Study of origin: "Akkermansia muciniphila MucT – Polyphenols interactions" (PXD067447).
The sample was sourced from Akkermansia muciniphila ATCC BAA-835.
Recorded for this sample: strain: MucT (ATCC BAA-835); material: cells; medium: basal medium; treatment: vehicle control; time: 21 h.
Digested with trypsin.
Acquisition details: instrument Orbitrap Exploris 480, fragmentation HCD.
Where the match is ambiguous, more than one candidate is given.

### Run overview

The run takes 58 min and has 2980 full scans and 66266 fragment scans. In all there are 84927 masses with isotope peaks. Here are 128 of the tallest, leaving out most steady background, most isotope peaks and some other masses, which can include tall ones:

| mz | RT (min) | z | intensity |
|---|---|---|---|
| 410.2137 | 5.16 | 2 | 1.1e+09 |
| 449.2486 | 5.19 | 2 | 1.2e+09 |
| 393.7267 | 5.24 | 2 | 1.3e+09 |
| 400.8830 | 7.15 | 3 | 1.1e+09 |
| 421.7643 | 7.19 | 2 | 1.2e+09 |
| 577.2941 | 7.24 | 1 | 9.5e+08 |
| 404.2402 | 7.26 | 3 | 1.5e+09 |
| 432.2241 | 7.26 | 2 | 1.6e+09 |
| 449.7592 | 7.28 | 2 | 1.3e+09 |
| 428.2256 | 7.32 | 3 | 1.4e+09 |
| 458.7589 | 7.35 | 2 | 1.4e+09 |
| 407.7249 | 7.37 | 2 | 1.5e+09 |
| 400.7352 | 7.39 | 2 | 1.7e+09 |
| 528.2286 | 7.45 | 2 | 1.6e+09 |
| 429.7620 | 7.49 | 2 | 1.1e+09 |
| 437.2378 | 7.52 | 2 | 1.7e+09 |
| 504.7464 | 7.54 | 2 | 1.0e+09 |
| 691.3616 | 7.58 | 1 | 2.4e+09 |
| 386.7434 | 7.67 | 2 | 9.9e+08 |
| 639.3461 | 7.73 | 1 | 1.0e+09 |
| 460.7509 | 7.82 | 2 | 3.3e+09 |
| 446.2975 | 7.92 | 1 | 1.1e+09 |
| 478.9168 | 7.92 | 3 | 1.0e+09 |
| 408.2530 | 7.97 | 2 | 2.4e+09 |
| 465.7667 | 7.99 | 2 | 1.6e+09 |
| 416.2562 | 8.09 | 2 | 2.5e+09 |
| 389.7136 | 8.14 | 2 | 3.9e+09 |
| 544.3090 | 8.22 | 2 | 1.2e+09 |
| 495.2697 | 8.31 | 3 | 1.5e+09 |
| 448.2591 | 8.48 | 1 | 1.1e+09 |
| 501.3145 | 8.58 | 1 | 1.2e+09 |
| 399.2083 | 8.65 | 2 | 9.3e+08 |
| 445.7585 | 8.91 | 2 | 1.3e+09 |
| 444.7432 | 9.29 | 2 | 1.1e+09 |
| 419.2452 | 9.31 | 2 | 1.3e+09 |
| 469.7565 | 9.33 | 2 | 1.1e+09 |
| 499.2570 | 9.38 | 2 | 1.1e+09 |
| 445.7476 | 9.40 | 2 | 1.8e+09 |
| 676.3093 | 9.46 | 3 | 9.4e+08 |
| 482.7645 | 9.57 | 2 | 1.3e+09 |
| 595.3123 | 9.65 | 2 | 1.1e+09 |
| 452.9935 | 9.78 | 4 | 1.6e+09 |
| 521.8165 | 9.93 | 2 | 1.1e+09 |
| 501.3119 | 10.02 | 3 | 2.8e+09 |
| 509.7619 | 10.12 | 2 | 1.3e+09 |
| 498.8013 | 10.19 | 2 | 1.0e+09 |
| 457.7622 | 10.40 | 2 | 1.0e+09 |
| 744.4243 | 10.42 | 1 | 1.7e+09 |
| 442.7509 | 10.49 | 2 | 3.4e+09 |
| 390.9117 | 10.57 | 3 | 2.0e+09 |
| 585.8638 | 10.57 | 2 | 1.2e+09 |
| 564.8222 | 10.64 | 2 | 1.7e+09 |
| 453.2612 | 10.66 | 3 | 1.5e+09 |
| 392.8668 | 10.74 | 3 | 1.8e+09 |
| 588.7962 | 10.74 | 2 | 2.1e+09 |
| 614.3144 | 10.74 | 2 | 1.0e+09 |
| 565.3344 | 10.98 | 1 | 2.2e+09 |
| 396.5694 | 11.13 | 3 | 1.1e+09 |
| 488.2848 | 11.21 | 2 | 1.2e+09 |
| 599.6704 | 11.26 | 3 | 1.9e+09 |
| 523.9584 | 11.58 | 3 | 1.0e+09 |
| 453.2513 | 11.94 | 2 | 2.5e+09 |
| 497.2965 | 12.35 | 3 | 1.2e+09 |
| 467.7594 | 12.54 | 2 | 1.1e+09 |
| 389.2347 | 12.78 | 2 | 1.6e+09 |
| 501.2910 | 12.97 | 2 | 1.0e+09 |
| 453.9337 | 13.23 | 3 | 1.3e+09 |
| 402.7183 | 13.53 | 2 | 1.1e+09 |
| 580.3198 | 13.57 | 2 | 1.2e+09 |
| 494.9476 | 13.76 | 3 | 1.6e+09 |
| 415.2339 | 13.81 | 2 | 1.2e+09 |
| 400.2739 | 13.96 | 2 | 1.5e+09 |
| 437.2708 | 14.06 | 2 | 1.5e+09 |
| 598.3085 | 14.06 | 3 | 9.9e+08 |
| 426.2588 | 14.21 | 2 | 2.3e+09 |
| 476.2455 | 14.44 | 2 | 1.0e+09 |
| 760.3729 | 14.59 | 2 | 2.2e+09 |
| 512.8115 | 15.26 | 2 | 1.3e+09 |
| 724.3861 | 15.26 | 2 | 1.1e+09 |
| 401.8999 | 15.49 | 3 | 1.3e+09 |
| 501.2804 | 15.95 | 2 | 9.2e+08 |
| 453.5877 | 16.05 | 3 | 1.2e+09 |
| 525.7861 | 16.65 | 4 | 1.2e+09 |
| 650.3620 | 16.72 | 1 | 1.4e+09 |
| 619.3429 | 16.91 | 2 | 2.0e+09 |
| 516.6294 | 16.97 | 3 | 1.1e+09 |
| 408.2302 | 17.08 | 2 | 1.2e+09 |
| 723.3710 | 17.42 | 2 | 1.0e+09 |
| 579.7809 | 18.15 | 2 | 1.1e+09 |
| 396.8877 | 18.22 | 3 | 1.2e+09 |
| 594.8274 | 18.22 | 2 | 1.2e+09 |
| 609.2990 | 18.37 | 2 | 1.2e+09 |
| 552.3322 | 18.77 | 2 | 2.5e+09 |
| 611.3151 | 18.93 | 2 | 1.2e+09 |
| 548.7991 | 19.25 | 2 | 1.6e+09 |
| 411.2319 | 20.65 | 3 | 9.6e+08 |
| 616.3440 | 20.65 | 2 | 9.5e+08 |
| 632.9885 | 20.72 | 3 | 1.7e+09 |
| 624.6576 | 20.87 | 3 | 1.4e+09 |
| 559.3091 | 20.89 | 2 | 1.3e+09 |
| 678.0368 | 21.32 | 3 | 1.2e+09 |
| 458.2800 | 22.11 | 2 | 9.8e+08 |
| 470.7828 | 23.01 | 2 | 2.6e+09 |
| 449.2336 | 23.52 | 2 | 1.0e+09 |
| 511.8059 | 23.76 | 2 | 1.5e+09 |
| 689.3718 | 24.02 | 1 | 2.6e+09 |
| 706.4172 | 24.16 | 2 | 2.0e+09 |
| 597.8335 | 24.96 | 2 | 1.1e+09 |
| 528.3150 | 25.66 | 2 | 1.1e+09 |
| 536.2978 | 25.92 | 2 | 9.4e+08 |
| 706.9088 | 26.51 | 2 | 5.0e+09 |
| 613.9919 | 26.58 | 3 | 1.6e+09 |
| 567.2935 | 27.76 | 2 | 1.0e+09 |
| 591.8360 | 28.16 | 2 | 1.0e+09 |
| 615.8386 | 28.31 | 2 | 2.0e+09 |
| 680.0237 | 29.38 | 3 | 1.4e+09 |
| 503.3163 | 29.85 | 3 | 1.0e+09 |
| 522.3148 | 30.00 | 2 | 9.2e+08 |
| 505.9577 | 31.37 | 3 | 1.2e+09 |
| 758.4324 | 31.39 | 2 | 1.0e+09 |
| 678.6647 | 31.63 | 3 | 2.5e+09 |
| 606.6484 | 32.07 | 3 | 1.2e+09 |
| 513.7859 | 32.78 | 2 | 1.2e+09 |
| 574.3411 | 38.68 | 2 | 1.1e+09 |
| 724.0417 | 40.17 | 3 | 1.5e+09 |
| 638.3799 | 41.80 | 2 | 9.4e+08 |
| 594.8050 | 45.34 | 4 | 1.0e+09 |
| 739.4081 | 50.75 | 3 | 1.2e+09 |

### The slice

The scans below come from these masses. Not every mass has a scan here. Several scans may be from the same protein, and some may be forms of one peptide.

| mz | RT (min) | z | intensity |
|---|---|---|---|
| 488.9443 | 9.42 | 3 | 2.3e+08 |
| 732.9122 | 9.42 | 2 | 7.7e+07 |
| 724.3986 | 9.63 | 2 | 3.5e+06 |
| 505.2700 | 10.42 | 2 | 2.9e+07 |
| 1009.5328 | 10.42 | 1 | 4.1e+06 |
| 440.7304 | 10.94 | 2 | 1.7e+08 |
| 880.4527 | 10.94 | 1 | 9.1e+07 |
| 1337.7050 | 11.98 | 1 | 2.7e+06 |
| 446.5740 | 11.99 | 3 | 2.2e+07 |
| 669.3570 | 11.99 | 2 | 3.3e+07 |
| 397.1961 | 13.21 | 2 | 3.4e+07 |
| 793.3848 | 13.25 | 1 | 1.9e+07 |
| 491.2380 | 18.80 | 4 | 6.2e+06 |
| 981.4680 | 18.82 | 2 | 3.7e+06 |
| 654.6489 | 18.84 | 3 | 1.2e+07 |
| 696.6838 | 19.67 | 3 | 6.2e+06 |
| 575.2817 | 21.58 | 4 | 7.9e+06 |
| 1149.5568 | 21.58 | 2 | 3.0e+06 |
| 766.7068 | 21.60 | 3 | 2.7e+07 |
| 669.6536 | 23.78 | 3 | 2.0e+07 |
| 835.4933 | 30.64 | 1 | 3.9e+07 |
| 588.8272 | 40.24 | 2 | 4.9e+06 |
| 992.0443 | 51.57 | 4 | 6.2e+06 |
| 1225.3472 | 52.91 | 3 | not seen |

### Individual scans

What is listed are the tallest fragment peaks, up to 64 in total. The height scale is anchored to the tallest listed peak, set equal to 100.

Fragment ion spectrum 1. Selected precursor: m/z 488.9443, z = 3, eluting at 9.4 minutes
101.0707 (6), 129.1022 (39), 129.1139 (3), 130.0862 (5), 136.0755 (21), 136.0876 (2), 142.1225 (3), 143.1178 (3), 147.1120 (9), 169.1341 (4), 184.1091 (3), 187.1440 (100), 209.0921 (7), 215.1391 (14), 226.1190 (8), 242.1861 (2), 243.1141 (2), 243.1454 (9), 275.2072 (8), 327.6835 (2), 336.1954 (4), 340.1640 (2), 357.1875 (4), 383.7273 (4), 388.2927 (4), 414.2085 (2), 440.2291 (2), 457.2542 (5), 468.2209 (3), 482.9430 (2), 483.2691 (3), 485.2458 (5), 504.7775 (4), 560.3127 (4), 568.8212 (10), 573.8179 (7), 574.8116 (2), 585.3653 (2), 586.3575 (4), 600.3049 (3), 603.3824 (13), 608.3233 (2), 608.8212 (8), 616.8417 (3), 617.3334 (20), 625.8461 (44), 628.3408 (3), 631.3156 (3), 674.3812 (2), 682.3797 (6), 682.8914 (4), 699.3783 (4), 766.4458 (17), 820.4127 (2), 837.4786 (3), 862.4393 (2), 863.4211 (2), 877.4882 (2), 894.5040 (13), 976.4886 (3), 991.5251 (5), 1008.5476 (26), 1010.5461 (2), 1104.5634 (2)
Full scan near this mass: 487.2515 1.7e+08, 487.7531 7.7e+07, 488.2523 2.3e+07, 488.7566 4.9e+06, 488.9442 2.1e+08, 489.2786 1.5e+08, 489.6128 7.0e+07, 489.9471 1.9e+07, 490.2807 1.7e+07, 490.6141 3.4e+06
Likeliest peptide: TINKNGAYNTLKK, 99%
Matched peaks: 147.1120 = y1 +K, 275.2072 = y2 +K, 388.2927 = y3 +L, 603.3824 = y5 +NT, 766.4458 = y6 +Y, 383.7273 = y6^2, 837.4786 = y7 +A, 894.5040 = y8 +G, 1008.5476 = y9 +N, 504.7775 = y9^2, 568.8212 = y10^2 +K, 625.8461 = y11^2 +N, 215.1391 = b2 +TI, 628.3408 = b6, 699.3783 = b7 +A, 862.4393 = b8 +Y, 976.4886 = b9 +N, 129.1022 = y1-H2O, 130.0862 = y1-NH3, 586.3575 = y5-NH3, 991.5251 = y9-NH3, 560.3127 = y10-NH3^2, 616.8417 = y11-H2O^2, 617.3334 = y11-NH3^2, 187.1440 = a2, 482.9430 = p-H2O^3, 483.2691 = p-NH3^3, 242.1861 = int(LK), 243.1454 = int(NK), 357.1875 = int(NKN), 414.2085 = int(NKNG), 136.0755 = immonium Y

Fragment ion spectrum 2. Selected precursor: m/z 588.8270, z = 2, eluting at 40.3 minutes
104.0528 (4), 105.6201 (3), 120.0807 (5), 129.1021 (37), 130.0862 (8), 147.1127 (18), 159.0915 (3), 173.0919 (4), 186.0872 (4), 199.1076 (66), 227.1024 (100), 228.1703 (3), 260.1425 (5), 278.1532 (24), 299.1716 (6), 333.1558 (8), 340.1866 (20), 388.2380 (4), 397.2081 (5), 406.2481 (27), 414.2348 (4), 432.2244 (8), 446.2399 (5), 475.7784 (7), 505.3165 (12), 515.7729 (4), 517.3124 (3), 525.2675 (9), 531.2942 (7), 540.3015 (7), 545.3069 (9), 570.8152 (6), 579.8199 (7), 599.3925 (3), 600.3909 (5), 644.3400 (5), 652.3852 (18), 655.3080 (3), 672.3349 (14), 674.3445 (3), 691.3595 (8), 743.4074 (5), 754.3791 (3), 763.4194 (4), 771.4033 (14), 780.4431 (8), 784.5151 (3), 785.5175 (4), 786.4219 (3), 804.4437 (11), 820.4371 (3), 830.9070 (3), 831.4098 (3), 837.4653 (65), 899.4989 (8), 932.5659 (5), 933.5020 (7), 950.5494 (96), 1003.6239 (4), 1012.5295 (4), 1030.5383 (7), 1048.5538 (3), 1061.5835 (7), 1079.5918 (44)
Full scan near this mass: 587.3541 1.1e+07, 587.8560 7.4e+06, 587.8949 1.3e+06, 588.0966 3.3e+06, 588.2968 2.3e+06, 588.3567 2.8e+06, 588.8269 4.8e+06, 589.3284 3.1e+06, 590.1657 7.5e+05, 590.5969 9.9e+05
Likeliest peptide: PELGQFVKMK, 99%
Matched peaks: 147.1127 = y1 +K, 278.1532 = y2 +M, 406.2481 = y3 +K, 505.3165 = y4 +V, 652.3852 = y5 +F, 780.4431 = y6 +Q, 837.4653 = y7 +G, 950.5494 = y8 +L, 475.7784 = y8^2, 1079.5918 = y9 +E, 540.3015 = y9^2, 227.1024 = b2 +PE, 340.1866 = b3 +L, 397.2081 = b4 +G, 525.2675 = b5 +Q, 672.3349 = b6 +F, 771.4033 = b7 +V, 899.4989 = b8 +K, 1030.5383 = b9 +M, 515.7729 = b9^2, 129.1021 = y1-H2O, 130.0862 = y1-NH3, 260.1425 = y2-H2O, 388.2380 = y3-H2O, 763.4194 = y6-NH3, 820.4371 = y7-NH3, 1061.5835 = y9-H2O, 531.2942 = y9-H2O^2, 655.3080 = b6-NH3, 754.3791 = b7-NH3, 1012.5295 = b9-H2O, 199.1076 = a2, 644.3400 = a6, 743.4074 = a7, 579.8199 = p-H2O^2, 186.0872 = int(GQ), 228.1703 = int(VK), 299.1716 = int(LGQ), 333.1558 = int(GQF), 432.2244 = int(GQFV), 446.2399 = int(LGQF), 104.0528 = immonium M, 120.0807 = immonium F

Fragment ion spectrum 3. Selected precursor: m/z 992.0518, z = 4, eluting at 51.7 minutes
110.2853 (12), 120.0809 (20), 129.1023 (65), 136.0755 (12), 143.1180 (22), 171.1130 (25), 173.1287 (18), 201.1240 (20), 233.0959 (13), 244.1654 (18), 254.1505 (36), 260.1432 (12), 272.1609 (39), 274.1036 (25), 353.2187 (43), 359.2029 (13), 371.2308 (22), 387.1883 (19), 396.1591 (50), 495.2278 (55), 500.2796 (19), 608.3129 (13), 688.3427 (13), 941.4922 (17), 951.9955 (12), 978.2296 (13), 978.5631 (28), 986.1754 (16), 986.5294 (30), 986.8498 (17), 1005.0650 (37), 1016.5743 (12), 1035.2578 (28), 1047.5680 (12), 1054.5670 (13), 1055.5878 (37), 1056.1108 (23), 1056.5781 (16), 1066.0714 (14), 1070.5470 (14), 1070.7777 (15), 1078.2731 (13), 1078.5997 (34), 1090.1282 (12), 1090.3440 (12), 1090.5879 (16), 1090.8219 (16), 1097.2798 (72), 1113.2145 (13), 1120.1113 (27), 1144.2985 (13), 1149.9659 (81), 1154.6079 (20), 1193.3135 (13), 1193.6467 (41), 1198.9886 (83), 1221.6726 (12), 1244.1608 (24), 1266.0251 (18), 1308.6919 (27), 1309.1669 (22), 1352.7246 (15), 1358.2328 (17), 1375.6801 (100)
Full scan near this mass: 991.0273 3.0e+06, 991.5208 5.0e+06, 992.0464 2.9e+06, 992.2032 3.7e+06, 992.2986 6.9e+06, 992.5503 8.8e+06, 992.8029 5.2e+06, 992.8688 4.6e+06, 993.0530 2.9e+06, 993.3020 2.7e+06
Likeliest peptide: AVTVFSAGEGNPYASIRIPALLSIGKGQLLAFAEGRYK, 90%
Matched peaks: 941.4922 = y8, 1054.5670 = y9 +L, 1352.7246 = y12 +GQL, 978.2296 = y27^3, 1035.2578 = y29^3 +GN, 1078.2731 = y30^3 +E, 1097.2798 = y31^3 +G, 1149.9659 = y33^3 +SA, 1198.9886 = y34^3 +F, 171.1130 = b2 +AV, 272.1609 = b3 +T, 371.2308 = b4 +V, 129.1023 = y1-H2O, 254.1505 = b3-H2O, 353.2187 = b4-H2O, 500.2796 = b5-H2O, 143.1180 = a2, 244.1654 = a3, 120.0809 = immonium F, 136.0755 = immonium Y, 978.5631 = y27^3 isotope, 1078.5997 = y30^3 isotope
Likely also present: TMYVIPFCMGPLDSPLAK (2+, m/z 991.99): 233.0959 = b2, 396.1591 = b3, 495.2278 = b4, 608.3129 = b5, 1375.6801 = y13

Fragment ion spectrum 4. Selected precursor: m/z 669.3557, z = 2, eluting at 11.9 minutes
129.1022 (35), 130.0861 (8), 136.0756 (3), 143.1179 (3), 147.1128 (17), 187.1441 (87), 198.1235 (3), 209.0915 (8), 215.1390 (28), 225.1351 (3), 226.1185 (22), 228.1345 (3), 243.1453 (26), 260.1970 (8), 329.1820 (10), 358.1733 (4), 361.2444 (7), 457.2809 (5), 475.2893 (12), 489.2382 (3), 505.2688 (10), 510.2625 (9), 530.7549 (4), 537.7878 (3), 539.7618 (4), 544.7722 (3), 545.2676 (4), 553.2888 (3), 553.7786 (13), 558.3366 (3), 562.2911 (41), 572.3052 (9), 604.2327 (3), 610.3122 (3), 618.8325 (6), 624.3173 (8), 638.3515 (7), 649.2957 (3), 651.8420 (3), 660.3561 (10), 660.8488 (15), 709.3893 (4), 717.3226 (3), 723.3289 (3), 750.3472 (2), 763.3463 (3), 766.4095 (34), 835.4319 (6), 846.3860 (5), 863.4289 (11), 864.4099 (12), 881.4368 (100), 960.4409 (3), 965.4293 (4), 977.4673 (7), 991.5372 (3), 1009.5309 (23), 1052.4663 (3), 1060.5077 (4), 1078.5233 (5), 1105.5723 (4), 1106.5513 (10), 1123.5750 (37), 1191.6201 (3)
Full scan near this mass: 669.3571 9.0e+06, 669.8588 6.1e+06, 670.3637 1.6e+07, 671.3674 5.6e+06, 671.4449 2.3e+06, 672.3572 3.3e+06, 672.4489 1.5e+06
Against scan 1, this peptide measures about 127.11 Da lighter. Recurring here: scan 1's b2 and y1. Moved by the same mass, divided by the ion's charge: that scan's y9 to 881.4368 (y8 here), y10^2 to 505.2688 (y9^2 here), y11^2 to 562.2911 (y10^2 here).
Likeliest peptide: TINKN[+0.9840]GAYNTLK, 99%
Matched peaks: 147.1128 = y1 +K, 260.1970 = y2 +L, 361.2444 = y3 +T, 475.2893 = y4 +N, 638.3515 = y5 +Y, 709.3893 = y6 +A, 766.4095 = y7 +G, 881.4368 = y8 +N[+0.9840], 1009.5309 = y9 +K, 505.2688 = y9^2, 1123.5750 = y10 +N, 562.2911 = y10^2, 618.8325 = y11^2 +I, 215.1390 = b2 +TI, 329.1820 = b3 +N, 457.2809 = b4 +K, 572.3052 = b5 +N[+0.9840], 863.4289 = b8 +GAY, 977.4673 = b9 +N, 489.2382 = b9^2, 1078.5233 = b10 +T, 539.7618 = b10^2, 129.1022 = y1-H2O, 130.0861 = y1-NH3, 864.4099 = y8-NH3, 1105.5723 = y10-H2O, 1106.5513 = y10-NH3, 553.2888 = y10-H2O^2, 553.7786 = y10-NH3^2, 960.4409 = b9-NH3, 1060.5077 = b10-H2O, 530.7549 = b10-H2O^2, 187.1441 = a2, 835.4319 = a8, 660.3561 = p-H2O^2, 660.8488 = p-NH3^2, 228.1345 = int(IN), 243.1453 = int(NK), 358.1733 = int(NKN[+0.9840]), 136.0756 = immonium Y

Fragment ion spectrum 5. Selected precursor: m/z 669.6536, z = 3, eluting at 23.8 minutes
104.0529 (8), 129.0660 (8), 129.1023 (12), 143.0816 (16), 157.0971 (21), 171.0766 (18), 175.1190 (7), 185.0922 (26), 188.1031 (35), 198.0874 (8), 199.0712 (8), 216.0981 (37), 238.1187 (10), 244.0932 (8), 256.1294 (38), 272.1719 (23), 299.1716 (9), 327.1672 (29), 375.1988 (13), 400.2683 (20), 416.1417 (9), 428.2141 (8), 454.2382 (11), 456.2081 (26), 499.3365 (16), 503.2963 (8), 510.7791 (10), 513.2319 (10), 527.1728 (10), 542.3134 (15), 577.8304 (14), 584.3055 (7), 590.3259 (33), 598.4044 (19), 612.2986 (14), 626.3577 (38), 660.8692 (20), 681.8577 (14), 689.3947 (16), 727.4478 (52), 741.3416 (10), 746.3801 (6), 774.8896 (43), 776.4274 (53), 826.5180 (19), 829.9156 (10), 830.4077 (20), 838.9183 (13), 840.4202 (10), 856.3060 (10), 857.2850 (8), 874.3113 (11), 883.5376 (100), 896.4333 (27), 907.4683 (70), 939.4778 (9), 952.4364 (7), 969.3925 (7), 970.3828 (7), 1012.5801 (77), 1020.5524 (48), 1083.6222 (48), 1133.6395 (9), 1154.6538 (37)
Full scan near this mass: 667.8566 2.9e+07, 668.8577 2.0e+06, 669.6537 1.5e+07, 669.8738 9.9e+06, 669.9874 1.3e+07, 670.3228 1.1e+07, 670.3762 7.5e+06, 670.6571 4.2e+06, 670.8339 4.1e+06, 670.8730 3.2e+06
Likeliest peptide: NTDQGENDIIMSVSKNGGK, 50% or NTDQGENDLIMSVSKNGGK, 50%
Matched peaks under the best match: 375.1988 = y4, 188.1031 = y4^2, 503.2963 = y5 +K, 590.3259 = y6 +S, 689.3947 = y7 +V, 776.4274 = y8 +S, 907.4683 = y9 +M, 454.2382 = y9^2, 1020.5524 = y10 +I, 510.7791 = y10^2, 1133.6395 = y11 +I, 681.8577 = y13^2 +ND, 746.3801 = y14^2 +E, 774.8896 = y15^2 +G, 838.9183 = y16^2 +Q, 896.4333 = y17^2 +D, 216.0981 = b2 +NT, 874.3113 = b8, 129.1023 = y1-H2O, 829.9156 = y16-H2O^2, 830.4077 = y16-NH3^2, 198.0874 = b2-H2O, 199.0712 = b2-NH3, 856.3060 = b8-H2O, 857.2850 = b8-NH3, 969.3925 = b9-H2O, 970.3828 = b9-NH3, 416.1417 = int(GEND), 104.0529 = immonium M

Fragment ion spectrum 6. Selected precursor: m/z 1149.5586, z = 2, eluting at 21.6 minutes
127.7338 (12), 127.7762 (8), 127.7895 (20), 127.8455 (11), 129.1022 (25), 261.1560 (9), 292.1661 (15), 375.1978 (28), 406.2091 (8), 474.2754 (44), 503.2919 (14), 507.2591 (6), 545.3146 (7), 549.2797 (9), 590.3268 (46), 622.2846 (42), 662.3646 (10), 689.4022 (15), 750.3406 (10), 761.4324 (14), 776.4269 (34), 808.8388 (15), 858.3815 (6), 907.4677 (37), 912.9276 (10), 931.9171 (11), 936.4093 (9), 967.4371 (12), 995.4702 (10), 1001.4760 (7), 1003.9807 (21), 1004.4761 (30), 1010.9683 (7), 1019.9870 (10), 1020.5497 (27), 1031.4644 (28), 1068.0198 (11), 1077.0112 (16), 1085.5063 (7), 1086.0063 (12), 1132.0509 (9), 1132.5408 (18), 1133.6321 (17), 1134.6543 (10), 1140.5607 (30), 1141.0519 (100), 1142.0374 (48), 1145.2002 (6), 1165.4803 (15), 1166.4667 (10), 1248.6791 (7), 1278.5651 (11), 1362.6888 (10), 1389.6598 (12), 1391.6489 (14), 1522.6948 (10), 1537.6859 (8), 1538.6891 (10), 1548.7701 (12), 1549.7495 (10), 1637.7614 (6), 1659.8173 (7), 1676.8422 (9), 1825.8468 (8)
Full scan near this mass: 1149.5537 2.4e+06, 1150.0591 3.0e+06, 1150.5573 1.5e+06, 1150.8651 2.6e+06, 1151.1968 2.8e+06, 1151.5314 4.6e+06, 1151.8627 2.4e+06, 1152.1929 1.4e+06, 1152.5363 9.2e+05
Likeliest peptide: YKNTDQGENDIIMSVSKNGGK, 50% or YKNTDQGENDLIMSVSKNGGK, 50%
Matched peaks under the best match: 261.1560 = y3 +GGK, 375.1978 = y4 +N, 503.2919 = y5 +K, 590.3268 = y6 +S, 689.4022 = y7 +V, 776.4269 = y8 +S, 907.4677 = y9 +M, 1020.5497 = y10 +I, 1133.6321 = y11 +I, 1248.6791 = y12 +D, 1362.6888 = y13 +N, 1548.7701 = y15 +GE, 1676.8422 = y16 +Q, 1003.9807 = y19^2 +NTD, 1068.0198 = y20^2 +K, 292.1661 = b2 +YK, 406.2091 = b3 +N, 507.2591 = b4 +T, 622.2846 = b5 +D, 750.3406 = b6 +Q, 936.4093 = b8 +GE, 1165.4803 = b10 +ND, 1278.5651 = b11 +I, 1391.6489 = b12 +I, 1522.6948 = b13 +M, 129.1022 = y1-H2O, 1659.8173 = y16-NH3, 995.4702 = y19-NH3^2, 1010.9683 = b18-NH3^2, 1140.5607 = p-H2O^2, 1141.0519 = p-NH3^2, 1004.4761 = y19^2 isotope

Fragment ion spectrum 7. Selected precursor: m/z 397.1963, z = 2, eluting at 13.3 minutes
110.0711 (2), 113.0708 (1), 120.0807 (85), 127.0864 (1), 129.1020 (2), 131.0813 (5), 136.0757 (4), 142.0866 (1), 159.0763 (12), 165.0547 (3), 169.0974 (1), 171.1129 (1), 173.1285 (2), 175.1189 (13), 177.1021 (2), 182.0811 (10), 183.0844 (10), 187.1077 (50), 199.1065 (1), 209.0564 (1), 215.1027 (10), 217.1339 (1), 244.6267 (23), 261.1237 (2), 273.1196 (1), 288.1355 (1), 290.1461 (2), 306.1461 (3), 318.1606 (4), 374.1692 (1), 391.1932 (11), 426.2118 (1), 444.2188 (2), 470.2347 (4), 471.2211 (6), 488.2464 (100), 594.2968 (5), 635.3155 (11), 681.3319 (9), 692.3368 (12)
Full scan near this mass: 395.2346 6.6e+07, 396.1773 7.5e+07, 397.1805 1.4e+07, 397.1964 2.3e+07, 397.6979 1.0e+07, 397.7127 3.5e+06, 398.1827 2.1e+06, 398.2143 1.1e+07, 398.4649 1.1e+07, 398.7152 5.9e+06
Likeliest peptide: TGFPTDR, 99%
Matched peaks: 175.1189 = y1 +R, 290.1461 = y2 +D, 391.1932 = y3 +T, 488.2464 = y4 +P, 244.6267 = y4^2, 635.3155 = y5 +F, 318.1606 = y5^2, 692.3368 = y6 +G, 159.0763 = b2 +TG, 306.1461 = b3 +F, 273.1196 = y2-NH3, 374.1692 = y3-NH3, 470.2347 = y4-H2O, 471.2211 = y4-NH3, 288.1355 = b3-H2O, 131.0813 = a2, 171.1129 = int(PT-CO), 199.1065 = int(PT), 120.0807 = immonium F

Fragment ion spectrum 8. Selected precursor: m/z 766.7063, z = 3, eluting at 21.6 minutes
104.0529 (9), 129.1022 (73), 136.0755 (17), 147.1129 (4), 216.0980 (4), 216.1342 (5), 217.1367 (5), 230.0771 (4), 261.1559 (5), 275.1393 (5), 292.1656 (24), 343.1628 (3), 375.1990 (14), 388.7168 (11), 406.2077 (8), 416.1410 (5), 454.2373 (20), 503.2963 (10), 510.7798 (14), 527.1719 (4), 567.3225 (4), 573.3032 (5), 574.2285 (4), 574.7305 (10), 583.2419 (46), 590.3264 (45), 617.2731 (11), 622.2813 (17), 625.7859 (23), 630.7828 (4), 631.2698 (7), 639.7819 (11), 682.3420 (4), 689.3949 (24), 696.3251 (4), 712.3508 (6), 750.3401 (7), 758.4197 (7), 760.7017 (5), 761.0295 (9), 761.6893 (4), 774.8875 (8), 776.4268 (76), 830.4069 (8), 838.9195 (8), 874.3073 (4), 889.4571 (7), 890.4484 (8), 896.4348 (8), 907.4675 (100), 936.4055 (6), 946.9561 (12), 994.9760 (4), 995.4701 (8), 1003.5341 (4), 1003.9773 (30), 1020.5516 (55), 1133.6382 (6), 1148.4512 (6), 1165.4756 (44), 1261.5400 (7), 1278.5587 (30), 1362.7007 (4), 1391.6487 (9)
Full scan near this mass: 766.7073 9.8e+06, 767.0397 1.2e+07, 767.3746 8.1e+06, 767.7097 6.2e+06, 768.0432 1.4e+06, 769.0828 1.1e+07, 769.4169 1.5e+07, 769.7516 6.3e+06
Likeliest peptide: YKNTDQGENDIIMSVSKNGGK, 50% or YKNTDQGENDLIMSVSKNGGK, 50%
Matched peaks under the best match: 147.1129 = y1 +K, 261.1559 = y3 +GG, 375.1990 = y4 +N, 503.2963 = y5 +K, 590.3264 = y6 +S, 689.3949 = y7 +V, 776.4268 = y8 +S, 388.7168 = y8^2, 907.4675 = y9 +M, 454.2373 = y9^2, 1020.5516 = y10 +I, 510.7798 = y10^2, 1133.6382 = y11 +I, 567.3225 = y11^2, 1362.7007 = y13 +ND, 774.8875 = y15^2 +GE, 838.9195 = y16^2 +Q, 896.4348 = y17^2 +D, 946.9561 = y18^2 +T, 1003.9773 = y19^2 +N, 712.3508 = y20^3 +K, 292.1656 = b2 +YK, 406.2077 = b3 +N, 622.2813 = b5 +TD, 750.3401 = b6 +Q, 936.4055 = b8 +GE, 1165.4756 = b10 +ND, 583.2419 = b10^2, 1278.5587 = b11 +I, 639.7819 = b11^2, 1391.6487 = b12 +I, 696.3251 = b12^2, 129.1022 = y1-H2O, 573.3032 = y6-NH3, 758.4197 = y8-H2O, 889.4571 = y9-H2O, 890.4484 = y9-NH3, 1003.5341 = y10-NH3, 830.4069 = y16-NH3^2, 994.9760 = y19-H2O^2, 995.4701 = y19-NH3^2, 275.1393 = b2-NH3, 1148.4512 = b10-NH3, 574.7305 = b10-NH3^2, 1261.5400 = b11-NH3, 630.7828 = b11-H2O^2, 631.2698 = b11-NH3^2, 760.7017 = p-H2O^3, 761.0295 = p-NH3^3, 216.0980 = int(NT), 216.1342 = int(SK), 230.0771 = int(ND), 343.1628 = int(NDI), 416.1410 = int(GEND), 104.0529 = immonium M, 136.0755 = immonium Y

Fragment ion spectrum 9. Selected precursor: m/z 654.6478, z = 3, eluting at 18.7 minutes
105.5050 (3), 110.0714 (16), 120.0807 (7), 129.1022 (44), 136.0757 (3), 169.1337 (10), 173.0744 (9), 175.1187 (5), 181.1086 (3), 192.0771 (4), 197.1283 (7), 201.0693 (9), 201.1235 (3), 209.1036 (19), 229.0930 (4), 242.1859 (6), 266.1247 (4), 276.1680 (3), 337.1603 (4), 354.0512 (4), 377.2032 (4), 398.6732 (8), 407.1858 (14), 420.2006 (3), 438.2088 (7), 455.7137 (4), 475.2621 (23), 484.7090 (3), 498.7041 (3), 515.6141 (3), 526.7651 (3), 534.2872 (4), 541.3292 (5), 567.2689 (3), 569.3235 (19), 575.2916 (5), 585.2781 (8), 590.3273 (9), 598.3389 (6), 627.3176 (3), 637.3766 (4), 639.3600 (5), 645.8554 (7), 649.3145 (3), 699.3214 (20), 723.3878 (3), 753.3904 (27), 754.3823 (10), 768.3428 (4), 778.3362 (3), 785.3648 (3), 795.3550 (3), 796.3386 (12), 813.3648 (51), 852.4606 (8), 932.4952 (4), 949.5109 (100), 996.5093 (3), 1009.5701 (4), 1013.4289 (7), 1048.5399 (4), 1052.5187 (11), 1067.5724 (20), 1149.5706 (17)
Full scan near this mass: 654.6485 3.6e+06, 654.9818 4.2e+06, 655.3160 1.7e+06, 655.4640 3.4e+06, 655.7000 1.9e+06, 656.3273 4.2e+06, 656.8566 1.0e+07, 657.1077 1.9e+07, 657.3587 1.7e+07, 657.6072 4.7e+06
Likeliest peptide: AHGATFNNPCPVYDAKTR, 99%
Matched peaks: 175.1187 = y1 +R, 276.1680 = y2 +T, 590.3273 = y5 +DAK, 753.3904 = y6 +Y, 377.2032 = y6^2, 852.4606 = y7 +V, 949.5109 = y8 +P, 475.2621 = y8^2, 1052.5187 = y9 +C, 526.7651 = y9^2, 1149.5706 = y10 +P, 575.2916 = y10^2, 209.1036 = b2 +AH, 266.1247 = b3 +G, 337.1603 = b4 +A, 438.2088 = b5 +T, 585.2781 = b6 +F, 699.3214 = b7 +N, 813.3648 = b8 +N, 407.1858 = b8^2, 455.7137 = b9^2 +P, 1013.4289 = b10 +C, 932.4952 = y8-NH3, 420.2006 = b5-H2O, 567.2689 = b6-H2O, 795.3550 = b8-H2O, 796.3386 = b8-NH3, 398.6732 = b8-NH3^2, 498.7041 = b10-NH3^2, 181.1086 = a2, 785.3648 = a8, 169.1337 = int(PV-CO), 173.0744 = int(PC-CO), 197.1283 = int(PV), 201.0693 = int(PC), 229.0930 = int(NN), 110.0714 = immonium H, 120.0807 = immonium F, 136.0757 = immonium Y

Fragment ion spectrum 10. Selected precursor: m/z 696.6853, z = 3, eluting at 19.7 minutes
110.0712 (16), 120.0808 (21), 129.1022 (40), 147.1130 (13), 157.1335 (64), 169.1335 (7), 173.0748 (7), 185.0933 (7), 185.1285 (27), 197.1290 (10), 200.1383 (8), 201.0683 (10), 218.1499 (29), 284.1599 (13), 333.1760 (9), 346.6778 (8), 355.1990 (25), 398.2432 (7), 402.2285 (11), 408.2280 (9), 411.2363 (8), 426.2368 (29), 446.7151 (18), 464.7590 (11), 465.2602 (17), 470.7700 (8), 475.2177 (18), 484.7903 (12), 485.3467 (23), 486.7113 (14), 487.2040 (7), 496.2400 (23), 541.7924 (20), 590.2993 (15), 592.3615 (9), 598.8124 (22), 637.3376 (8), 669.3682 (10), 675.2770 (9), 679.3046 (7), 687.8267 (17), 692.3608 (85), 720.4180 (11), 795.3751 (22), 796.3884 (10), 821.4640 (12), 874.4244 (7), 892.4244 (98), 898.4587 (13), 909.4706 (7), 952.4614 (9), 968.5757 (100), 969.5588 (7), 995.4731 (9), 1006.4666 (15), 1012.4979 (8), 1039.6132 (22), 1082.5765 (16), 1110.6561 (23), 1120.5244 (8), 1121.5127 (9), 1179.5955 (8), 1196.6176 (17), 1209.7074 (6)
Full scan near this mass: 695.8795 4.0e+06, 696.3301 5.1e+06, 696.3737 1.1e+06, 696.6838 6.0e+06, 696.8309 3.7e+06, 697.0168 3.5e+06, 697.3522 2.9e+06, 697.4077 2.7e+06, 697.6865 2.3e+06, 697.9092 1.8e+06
Likeliest peptide: AIAKAHGATFNNPCPVYDAK, 99%
Matched peaks: 147.1130 = y1 +K, 218.1499 = y2 +A, 333.1760 = y3 +D, 496.2400 = y4 +Y, 692.3608 = y6 +PV, 795.3751 = y7 +C, 892.4244 = y8 +P, 446.7151 = y8^2, 1006.4666 = y9 +N, 952.4614 = y18^2, 185.1285 = b2 +AI, 592.3615 = b6, 720.4180 = b8 +GA, 821.4640 = b9 +T, 411.2363 = b9^2, 1082.5765 = b11 +FN, 541.7924 = b11^2, 1196.6176 = b12 +N, 598.8124 = b12^2, 129.1022 = y1-H2O, 200.1383 = y2-H2O, 402.2285 = b9-H2O^2, 1179.5955 = b12-NH3, 590.2993 = b12-NH3^2, 157.1335 = a2, 169.1335 = int(PV-CO), 173.0748 = int(PC-CO), 197.1290 = int(PV), 201.0683 = int(PC), 475.2177 = int(PVYD), 675.2770 = int(PCPVYD), 110.0712 = immonium H, 120.0808 = immonium F
Likely also present: SPVAAPESAVPKLK (2+, m/z 697.41): 185.0933 = b2, 284.1599 = b3, 355.1990 = b4, 426.2368 = b5, 485.3467 = y4, 909.4706 = b10, 968.5757 = y9, 1039.6132 = y10, 1110.6561 = y11

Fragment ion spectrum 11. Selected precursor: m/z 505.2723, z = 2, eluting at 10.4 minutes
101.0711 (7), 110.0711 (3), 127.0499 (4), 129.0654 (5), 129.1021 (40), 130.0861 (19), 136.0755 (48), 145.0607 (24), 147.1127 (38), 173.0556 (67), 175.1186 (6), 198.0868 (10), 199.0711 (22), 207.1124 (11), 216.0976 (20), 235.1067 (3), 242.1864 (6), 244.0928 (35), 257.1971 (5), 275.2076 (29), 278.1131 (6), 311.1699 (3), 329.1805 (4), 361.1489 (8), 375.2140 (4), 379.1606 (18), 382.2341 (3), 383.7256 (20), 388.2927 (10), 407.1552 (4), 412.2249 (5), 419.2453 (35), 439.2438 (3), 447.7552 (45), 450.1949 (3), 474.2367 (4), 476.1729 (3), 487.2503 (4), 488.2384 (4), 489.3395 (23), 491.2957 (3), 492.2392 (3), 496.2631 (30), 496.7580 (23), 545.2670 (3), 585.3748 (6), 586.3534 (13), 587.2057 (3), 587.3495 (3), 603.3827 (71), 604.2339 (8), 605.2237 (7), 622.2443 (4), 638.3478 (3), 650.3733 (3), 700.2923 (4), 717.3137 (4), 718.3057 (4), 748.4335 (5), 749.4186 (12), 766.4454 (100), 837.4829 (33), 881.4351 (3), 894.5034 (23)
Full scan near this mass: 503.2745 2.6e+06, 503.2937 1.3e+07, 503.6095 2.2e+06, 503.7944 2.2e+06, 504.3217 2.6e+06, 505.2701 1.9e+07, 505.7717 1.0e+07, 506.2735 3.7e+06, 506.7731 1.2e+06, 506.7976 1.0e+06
Against scan 1, the neutral mass is about 455.28 Da lighter. Recurring here: scan 1's y1, y2, y3, y5, y6, y6^2, y7 and y8. Shifted by that mass: scan 1's b6 to 173.0556 (b2 here), b7 to 244.0928 (b3 here), b8 to 407.1552 (b4 here).
Likeliest peptide: N[+0.9840]GAYNTLKK, 99%
Matched peaks: 147.1127 = y1 +K, 275.2076 = y2 +K, 388.2927 = y3 +L, 489.3395 = y4 +T, 603.3827 = y5 +N, 766.4454 = y6 +Y, 383.7256 = y6^2, 837.4829 = y7 +A, 419.2453 = y7^2, 894.5034 = y8 +G, 447.7552 = y8^2, 173.0556 = b2 +N[+0.9840]G, 244.0928 = b3 +A, 407.1552 = b4 +Y, 622.2443 = b6 +NT, 129.1021 = y1-H2O, 130.0861 = y1-NH3, 257.1971 = y2-H2O, 585.3748 = y5-H2O, 586.3534 = y5-NH3, 748.4335 = y6-H2O, 749.4186 = y6-NH3, 375.2140 = y6-NH3^2, 439.2438 = y8-NH3^2, 604.2339 = b6-H2O, 605.2237 = b6-NH3, 717.3137 = b7-H2O, 718.3057 = b7-NH3, 145.0607 = a2, 216.0976 = a3, 379.1606 = a4, 496.2631 = p-H2O^2, 496.7580 = p-NH3^2, 101.0711 = int(GA-CO), 129.0654 = int(GA), 207.1124 = int(AY-CO), 235.1067 = int(AY), 242.1864 = int(LK), 278.1131 = int(YN), 311.1699 = int(NTL-H2O), 329.1805 = int(NTL), 450.1949 = int(AYNT), 136.0755 = immonium Y

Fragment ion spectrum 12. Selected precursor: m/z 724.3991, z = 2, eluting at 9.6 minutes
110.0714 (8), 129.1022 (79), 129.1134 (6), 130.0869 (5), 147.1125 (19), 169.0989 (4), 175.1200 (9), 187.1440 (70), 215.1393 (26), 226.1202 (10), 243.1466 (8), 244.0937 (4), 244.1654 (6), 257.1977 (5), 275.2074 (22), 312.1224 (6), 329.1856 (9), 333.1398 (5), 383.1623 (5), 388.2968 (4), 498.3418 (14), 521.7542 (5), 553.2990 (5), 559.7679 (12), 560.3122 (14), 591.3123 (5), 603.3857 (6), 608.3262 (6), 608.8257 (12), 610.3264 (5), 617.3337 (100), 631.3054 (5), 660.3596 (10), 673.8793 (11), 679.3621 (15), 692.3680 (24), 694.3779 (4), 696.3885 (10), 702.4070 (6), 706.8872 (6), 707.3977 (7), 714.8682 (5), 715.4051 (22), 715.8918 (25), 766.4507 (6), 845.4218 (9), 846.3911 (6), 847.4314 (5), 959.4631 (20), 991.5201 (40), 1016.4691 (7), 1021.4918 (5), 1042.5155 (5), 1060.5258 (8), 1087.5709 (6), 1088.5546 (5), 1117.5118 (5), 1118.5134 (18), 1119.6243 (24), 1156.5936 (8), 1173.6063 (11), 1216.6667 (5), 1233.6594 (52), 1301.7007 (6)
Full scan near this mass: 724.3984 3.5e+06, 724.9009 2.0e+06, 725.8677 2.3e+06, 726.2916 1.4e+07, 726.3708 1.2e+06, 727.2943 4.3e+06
Compared with scan 1, the neutral mass is about 17.03 Da lighter. Shared peaks include scan 1's b2, y1, y2, y3, y5 and y6. Shifted by that mass, divided by the ion's charge: scan 1's b8 to 845.4218, b9 to 959.4631, y9 to 991.5201, y10^2 to 560.3122, y11^2 to 617.3337.
Likeliest peptide: TINKN[-17.0265]GAYNTLKK, 70% or another sequence or form, 30%
Matched peaks: 147.1125 = y1 +K, 275.2074 = y2 +K, 388.2968 = y3 +L, 603.3857 = y5 +NT, 766.4507 = y6 +Y, 991.5201 = y9 +N[-17.0265]GA, 1119.6243 = y10 +K, 560.3122 = y10^2, 1233.6594 = y11 +N, 617.3337 = y11^2, 673.8793 = y12^2 +I, 215.1393 = b2 +TI, 329.1856 = b3 +N, 845.4218 = b8, 959.4631 = b9 +N, 1060.5258 = b10 +T, 1173.6063 = b11 +L, 1301.7007 = b12 +K, 129.1022 = y1-H2O, 130.0869 = y1-NH3, 257.1977 = y2-H2O, 608.3262 = y11-H2O^2, 608.8257 = y11-NH3^2, 1042.5155 = b10-H2O, 521.7542 = b10-H2O^2, 187.1440 = a2, 715.4051 = p-H2O^2, 715.8918 = p-NH3^2, 226.1202 = int(KN[-17.0265]), 243.1466 = int(NK)

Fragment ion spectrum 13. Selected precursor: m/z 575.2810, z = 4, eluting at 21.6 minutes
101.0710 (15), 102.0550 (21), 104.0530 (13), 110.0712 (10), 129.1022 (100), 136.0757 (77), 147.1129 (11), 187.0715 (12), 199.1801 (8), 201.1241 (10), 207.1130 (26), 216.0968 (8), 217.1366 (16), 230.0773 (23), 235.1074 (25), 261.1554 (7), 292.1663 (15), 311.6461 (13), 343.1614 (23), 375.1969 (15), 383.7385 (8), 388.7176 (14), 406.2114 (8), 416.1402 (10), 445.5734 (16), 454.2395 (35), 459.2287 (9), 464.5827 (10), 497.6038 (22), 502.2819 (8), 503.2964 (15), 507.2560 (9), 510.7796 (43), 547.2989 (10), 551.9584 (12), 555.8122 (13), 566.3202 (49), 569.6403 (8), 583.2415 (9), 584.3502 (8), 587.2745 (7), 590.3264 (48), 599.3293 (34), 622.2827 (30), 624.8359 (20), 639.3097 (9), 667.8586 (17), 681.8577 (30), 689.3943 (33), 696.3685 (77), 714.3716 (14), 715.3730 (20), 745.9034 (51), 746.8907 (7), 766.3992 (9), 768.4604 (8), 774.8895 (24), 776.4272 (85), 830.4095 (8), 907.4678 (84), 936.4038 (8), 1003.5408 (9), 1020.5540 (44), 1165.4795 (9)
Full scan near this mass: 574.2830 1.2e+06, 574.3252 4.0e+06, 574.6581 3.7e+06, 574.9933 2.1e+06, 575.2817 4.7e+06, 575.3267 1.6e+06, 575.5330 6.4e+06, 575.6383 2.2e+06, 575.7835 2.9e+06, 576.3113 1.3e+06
Likeliest peptide: YKNTDQGENDIIMSVSKNGGK, 50% or YKNTDQGENDLIMSVSKNGGK, 50%
Matched peaks under the best match: 147.1129 = y1 +K, 261.1554 = y3 +GG, 375.1969 = y4 +N, 503.2964 = y5 +K, 590.3264 = y6 +S, 689.3943 = y7 +V, 776.4272 = y8 +S, 388.7176 = y8^2, 907.4678 = y9 +M, 454.2395 = y9^2, 1020.5540 = y10 +I, 510.7796 = y10^2, 624.8359 = y12^2 +DI, 681.8577 = y13^2 +N, 774.8895 = y15^2 +GE, 292.1663 = b2 +YK, 406.2114 = b3 +N, 507.2560 = b4 +T, 622.2827 = b5 +D, 311.6461 = b5^2, 936.4038 = b8 +QGE, 1165.4795 = b10 +ND, 583.2415 = b10^2, 129.1022 = y1-H2O, 830.4095 = y16-NH3^2, 187.0715 = int(GE), 216.0968 = int(NT), 230.0773 = int(ND), 343.1614 = int(NDI), 416.1402 = int(GEND), 101.0710 = immonium Q, 102.0550 = immonium E, 104.0530 = immonium M, 136.0757 = immonium Y

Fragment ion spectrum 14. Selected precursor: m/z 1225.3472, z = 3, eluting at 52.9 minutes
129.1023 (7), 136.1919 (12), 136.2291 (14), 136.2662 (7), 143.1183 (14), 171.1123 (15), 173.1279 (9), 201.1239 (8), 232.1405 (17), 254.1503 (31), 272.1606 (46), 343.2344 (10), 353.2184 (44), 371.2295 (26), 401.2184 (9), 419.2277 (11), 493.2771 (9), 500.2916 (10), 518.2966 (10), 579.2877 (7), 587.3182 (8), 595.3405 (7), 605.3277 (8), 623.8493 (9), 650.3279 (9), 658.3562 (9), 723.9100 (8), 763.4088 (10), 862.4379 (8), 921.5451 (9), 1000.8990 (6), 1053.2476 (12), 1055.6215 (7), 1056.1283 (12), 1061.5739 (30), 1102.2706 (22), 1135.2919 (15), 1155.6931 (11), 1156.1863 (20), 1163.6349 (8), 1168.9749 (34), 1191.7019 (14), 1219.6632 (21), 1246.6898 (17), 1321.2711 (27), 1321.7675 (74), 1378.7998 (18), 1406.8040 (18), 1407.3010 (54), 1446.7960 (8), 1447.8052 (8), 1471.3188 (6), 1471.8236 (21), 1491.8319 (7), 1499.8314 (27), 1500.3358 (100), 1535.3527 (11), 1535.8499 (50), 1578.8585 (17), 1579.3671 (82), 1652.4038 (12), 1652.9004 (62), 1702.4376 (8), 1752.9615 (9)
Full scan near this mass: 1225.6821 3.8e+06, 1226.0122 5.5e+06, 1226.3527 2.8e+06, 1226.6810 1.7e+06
Compared with scan 3, this peptide measures about 291.16 Da lighter. Shared peaks include scan 3's b2, b3 and b4. Moved by the same mass: scan 3's y8 to 650.3279 (y6 here), y9 to 763.4088 (y7 here), y12 to 1061.5739 (y10 here).
Likeliest peptide: AVTVFSAGEGNPYASIRIPALLSIGKGQLLAFAEGR, 99%
Matched peaks: 232.1405 = y2 +GR, 579.2877 = y5 +FAE, 650.3279 = y6 +A, 763.4088 = y7 +L, 1061.5739 = y10 +GQL, 595.3405 = y11^2 +K, 1246.6898 = y12 +G, 623.8493 = y12^2, 1446.7960 = y14 +SI, 723.9100 = y14^2, 1055.6215 = y20^2, 1155.6931 = y22^2 +SI, 1321.2711 = y25^2 +PYA, 1406.8040 = y27^2 +GN, 1471.3188 = y28^2 +E, 1499.8314 = y29^2 +G, 1535.3527 = y30^2 +A, 1578.8585 = y31^2 +S, 1652.4038 = y32^2 +F, 171.1123 = b2 +AV, 272.1606 = b3 +T, 371.2295 = b4 +V, 518.2966 = b5 +F, 605.3277 = b6 +S, 862.4379 = b9 +AGE, 254.1503 = b3-H2O, 353.2184 = b4-H2O, 500.2916 = b5-H2O, 587.3182 = b6-H2O, 658.3562 = b7-H2O, 1447.8052 = b29-NH3^2, 143.1183 = a2, 343.2344 = a4, 1219.6632 = p-NH3^3, 173.1279 = int(VT-CO), 201.1239 = int(VT), 1056.1283 = y20^2 isotope, 1156.1863 = y22^2 isotope, 1321.7675 = y25^2 isotope, 1407.3010 = y27^2 isotope, 1471.8236 = y28^2 isotope

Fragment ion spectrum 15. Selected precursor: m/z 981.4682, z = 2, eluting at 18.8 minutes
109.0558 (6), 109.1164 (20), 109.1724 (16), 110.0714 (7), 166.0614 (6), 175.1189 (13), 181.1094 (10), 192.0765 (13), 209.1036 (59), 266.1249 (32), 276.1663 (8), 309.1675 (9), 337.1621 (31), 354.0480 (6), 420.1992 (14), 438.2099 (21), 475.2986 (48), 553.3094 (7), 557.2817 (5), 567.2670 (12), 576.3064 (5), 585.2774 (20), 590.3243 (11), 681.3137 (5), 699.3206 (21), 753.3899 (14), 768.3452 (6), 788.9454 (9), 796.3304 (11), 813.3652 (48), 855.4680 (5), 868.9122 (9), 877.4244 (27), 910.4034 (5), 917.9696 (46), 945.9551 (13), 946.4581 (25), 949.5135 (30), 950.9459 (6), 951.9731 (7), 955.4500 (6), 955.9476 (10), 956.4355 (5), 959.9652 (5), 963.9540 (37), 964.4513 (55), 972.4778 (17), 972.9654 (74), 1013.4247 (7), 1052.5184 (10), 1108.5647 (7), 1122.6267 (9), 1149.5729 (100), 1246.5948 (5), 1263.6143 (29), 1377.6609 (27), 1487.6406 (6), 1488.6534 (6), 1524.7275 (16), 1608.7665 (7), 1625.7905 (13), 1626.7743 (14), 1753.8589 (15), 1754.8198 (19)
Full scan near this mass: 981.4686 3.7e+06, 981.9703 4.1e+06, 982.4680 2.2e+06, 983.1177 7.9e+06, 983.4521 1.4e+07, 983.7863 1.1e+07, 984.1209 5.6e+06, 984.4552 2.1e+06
The same neutral mass as scan 9, at another charge and at about the same time. The peaks in common include scan 9's b10, y1, y2, y5, y6, y8, y9 and y10.
Likeliest peptide: AHGATFNNPCPVYDAKTR, 99%
Matched peaks: 175.1189 = y1 +R, 276.1663 = y2 +T, 475.2986 = y4 +AK, 590.3243 = y5 +D, 753.3899 = y6 +Y, 949.5135 = y8 +PV, 1052.5184 = y9 +C, 1149.5729 = y10 +P, 1263.6143 = y11 +N, 1377.6609 = y12 +N, 1524.7275 = y13 +F, 877.4244 = y16^2 +GAT, 945.9551 = y17^2 +H, 209.1036 = b2 +AH, 266.1249 = b3 +G, 337.1621 = b4 +A, 438.2099 = b5 +T, 585.2774 = b6 +F, 699.3206 = b7 +N, 813.3652 = b8 +N, 1013.4247 = b10 +PC, 1487.6406 = b14, 1246.5948 = y11-NH3, 868.9122 = y16-NH3^2, 420.1992 = b5-H2O, 567.2670 = b6-H2O, 681.3137 = b7-H2O, 796.3304 = b8-NH3, 181.1094 = a2, 309.1675 = a4, 557.2817 = a6, 110.0714 = immonium H, 946.4581 = y17^2 isotope, 1488.6534 = b14 isotope

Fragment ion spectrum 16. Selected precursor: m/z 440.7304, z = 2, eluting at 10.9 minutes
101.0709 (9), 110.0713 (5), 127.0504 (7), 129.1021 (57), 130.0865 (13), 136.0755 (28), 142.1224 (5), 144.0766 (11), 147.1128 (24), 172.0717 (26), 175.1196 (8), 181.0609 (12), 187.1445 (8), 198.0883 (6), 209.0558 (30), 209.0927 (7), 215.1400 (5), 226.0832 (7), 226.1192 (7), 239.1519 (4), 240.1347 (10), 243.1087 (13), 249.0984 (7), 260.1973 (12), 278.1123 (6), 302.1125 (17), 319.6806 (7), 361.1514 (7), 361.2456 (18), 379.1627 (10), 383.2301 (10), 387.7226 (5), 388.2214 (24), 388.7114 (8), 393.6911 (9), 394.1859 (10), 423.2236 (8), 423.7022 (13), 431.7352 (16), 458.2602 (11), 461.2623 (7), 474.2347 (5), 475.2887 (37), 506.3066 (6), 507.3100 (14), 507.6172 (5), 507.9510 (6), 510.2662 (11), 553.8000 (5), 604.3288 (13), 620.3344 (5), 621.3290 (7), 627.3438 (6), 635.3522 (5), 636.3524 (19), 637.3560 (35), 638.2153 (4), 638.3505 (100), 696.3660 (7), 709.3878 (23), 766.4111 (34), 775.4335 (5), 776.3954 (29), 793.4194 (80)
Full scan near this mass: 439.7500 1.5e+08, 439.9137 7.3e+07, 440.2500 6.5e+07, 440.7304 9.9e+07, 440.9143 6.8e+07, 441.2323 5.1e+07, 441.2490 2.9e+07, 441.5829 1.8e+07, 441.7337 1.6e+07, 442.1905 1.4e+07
Relative to scan 4, this peptide measures about 457.25 Da lighter. The peaks in common include scan 4's y1, y2, y3, y4, y5, y6 and y7.
Likeliest peptide: NGAYNTLK, 99%
Matched peaks: 147.1128 = y1 +K, 260.1973 = y2 +L, 361.2456 = y3 +T, 475.2887 = y4 +N, 638.3505 = y5 +Y, 319.6806 = y5^2, 709.3878 = y6 +A, 766.4111 = y7 +G, 172.0717 = b2 +NG, 243.1087 = b3 +A, 129.1021 = y1-H2O, 130.0865 = y1-NH3, 458.2602 = y4-NH3, 620.3344 = y5-H2O, 621.3290 = y5-NH3, 226.0832 = b3-NH3, 144.0766 = a2, 361.1514 = int(YNT-H2O), 379.1627 = int(YNT), 136.0755 = immonium Y

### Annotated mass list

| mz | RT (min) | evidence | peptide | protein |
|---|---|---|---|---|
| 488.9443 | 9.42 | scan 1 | TINKNGAYNTLKK | rpmB |
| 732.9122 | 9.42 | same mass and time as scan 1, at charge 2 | TINKNGAYNTLKK | rpmB |
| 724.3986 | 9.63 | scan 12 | TINKN[-17.0265]GAYNTLKK (uncertain) | rpmB, if the peptide is right |
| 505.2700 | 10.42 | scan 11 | N[+0.9840]GAYNTLKK | rpmB |
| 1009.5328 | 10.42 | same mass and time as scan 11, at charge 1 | N[+0.9840]GAYNTLKK | rpmB |
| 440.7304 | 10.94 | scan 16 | NGAYNTLK | rpmB |
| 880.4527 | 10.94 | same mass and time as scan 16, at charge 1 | NGAYNTLK | rpmB |
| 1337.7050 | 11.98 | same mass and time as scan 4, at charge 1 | TINKN[+0.9840]GAYNTLK | rpmB |
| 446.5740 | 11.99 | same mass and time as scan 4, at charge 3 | TINKN[+0.9840]GAYNTLK | rpmB |
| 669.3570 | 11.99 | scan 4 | TINKN[+0.9840]GAYNTLK | rpmB |
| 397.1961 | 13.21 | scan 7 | TGFPTDR | exo-alpha-sialidase (B2UPI5) |
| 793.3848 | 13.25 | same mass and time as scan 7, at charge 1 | TGFPTDR | exo-alpha-sialidase (B2UPI5) |
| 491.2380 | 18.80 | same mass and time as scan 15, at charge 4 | AHGATFNNPCPVYDAKTR | exo-alpha-sialidase (B2UPI5) |
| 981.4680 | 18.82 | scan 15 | AHGATFNNPCPVYDAKTR | exo-alpha-sialidase (B2UPI5) |
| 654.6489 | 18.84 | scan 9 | AHGATFNNPCPVYDAKTR | exo-alpha-sialidase (B2UPI5) |
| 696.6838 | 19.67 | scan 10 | AIAKAHGATFNNPCPVYDAK | exo-alpha-sialidase (B2UPI5) |
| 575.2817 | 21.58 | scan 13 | YKNTDQGENDIIMSVSKNGGK (I or L uncertain) | exo-alpha-sialidase (B2UPI5) |
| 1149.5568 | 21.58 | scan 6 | YKNTDQGENDIIMSVSKNGGK (I or L uncertain) | exo-alpha-sialidase (B2UPI5) |
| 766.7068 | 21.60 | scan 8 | YKNTDQGENDIIMSVSKNGGK (I or L uncertain) | exo-alpha-sialidase (B2UPI5) |
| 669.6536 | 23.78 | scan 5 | NTDQGENDIIMSVSKNGGK (I or L uncertain) | exo-alpha-sialidase (B2UPI5) |
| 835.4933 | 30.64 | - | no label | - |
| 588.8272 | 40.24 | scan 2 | PELGQFVKMK | rpmB |
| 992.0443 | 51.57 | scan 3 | AVTVFSAGEGNPYASIRIPALLSIGKGQLLAFAEGRYK | exo-alpha-sialidase (B2UPI5) |
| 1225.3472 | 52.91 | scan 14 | AVTVFSAGEGNPYASIRIPALLSIGKGQLLAFAEGR | exo-alpha-sialidase (B2UPI5) |

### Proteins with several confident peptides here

- Scans 1, 2, 4, 11 and 16: 5 peptides of Large ribosomal subunit protein bL28 (rpmB, B2URC9). These scans cover residues 54-63 and 71-83 of its 87 residues. Scan 12 may belong here too.
- Scans 3, 5, 6, 7, 8, 9, 10, 13, 14 and 15: 7 peptides of exo-alpha-sialidase (Amuc_0625, B2UPI5). These scans cover residues 43-106 and 113-134 of its 419 residues.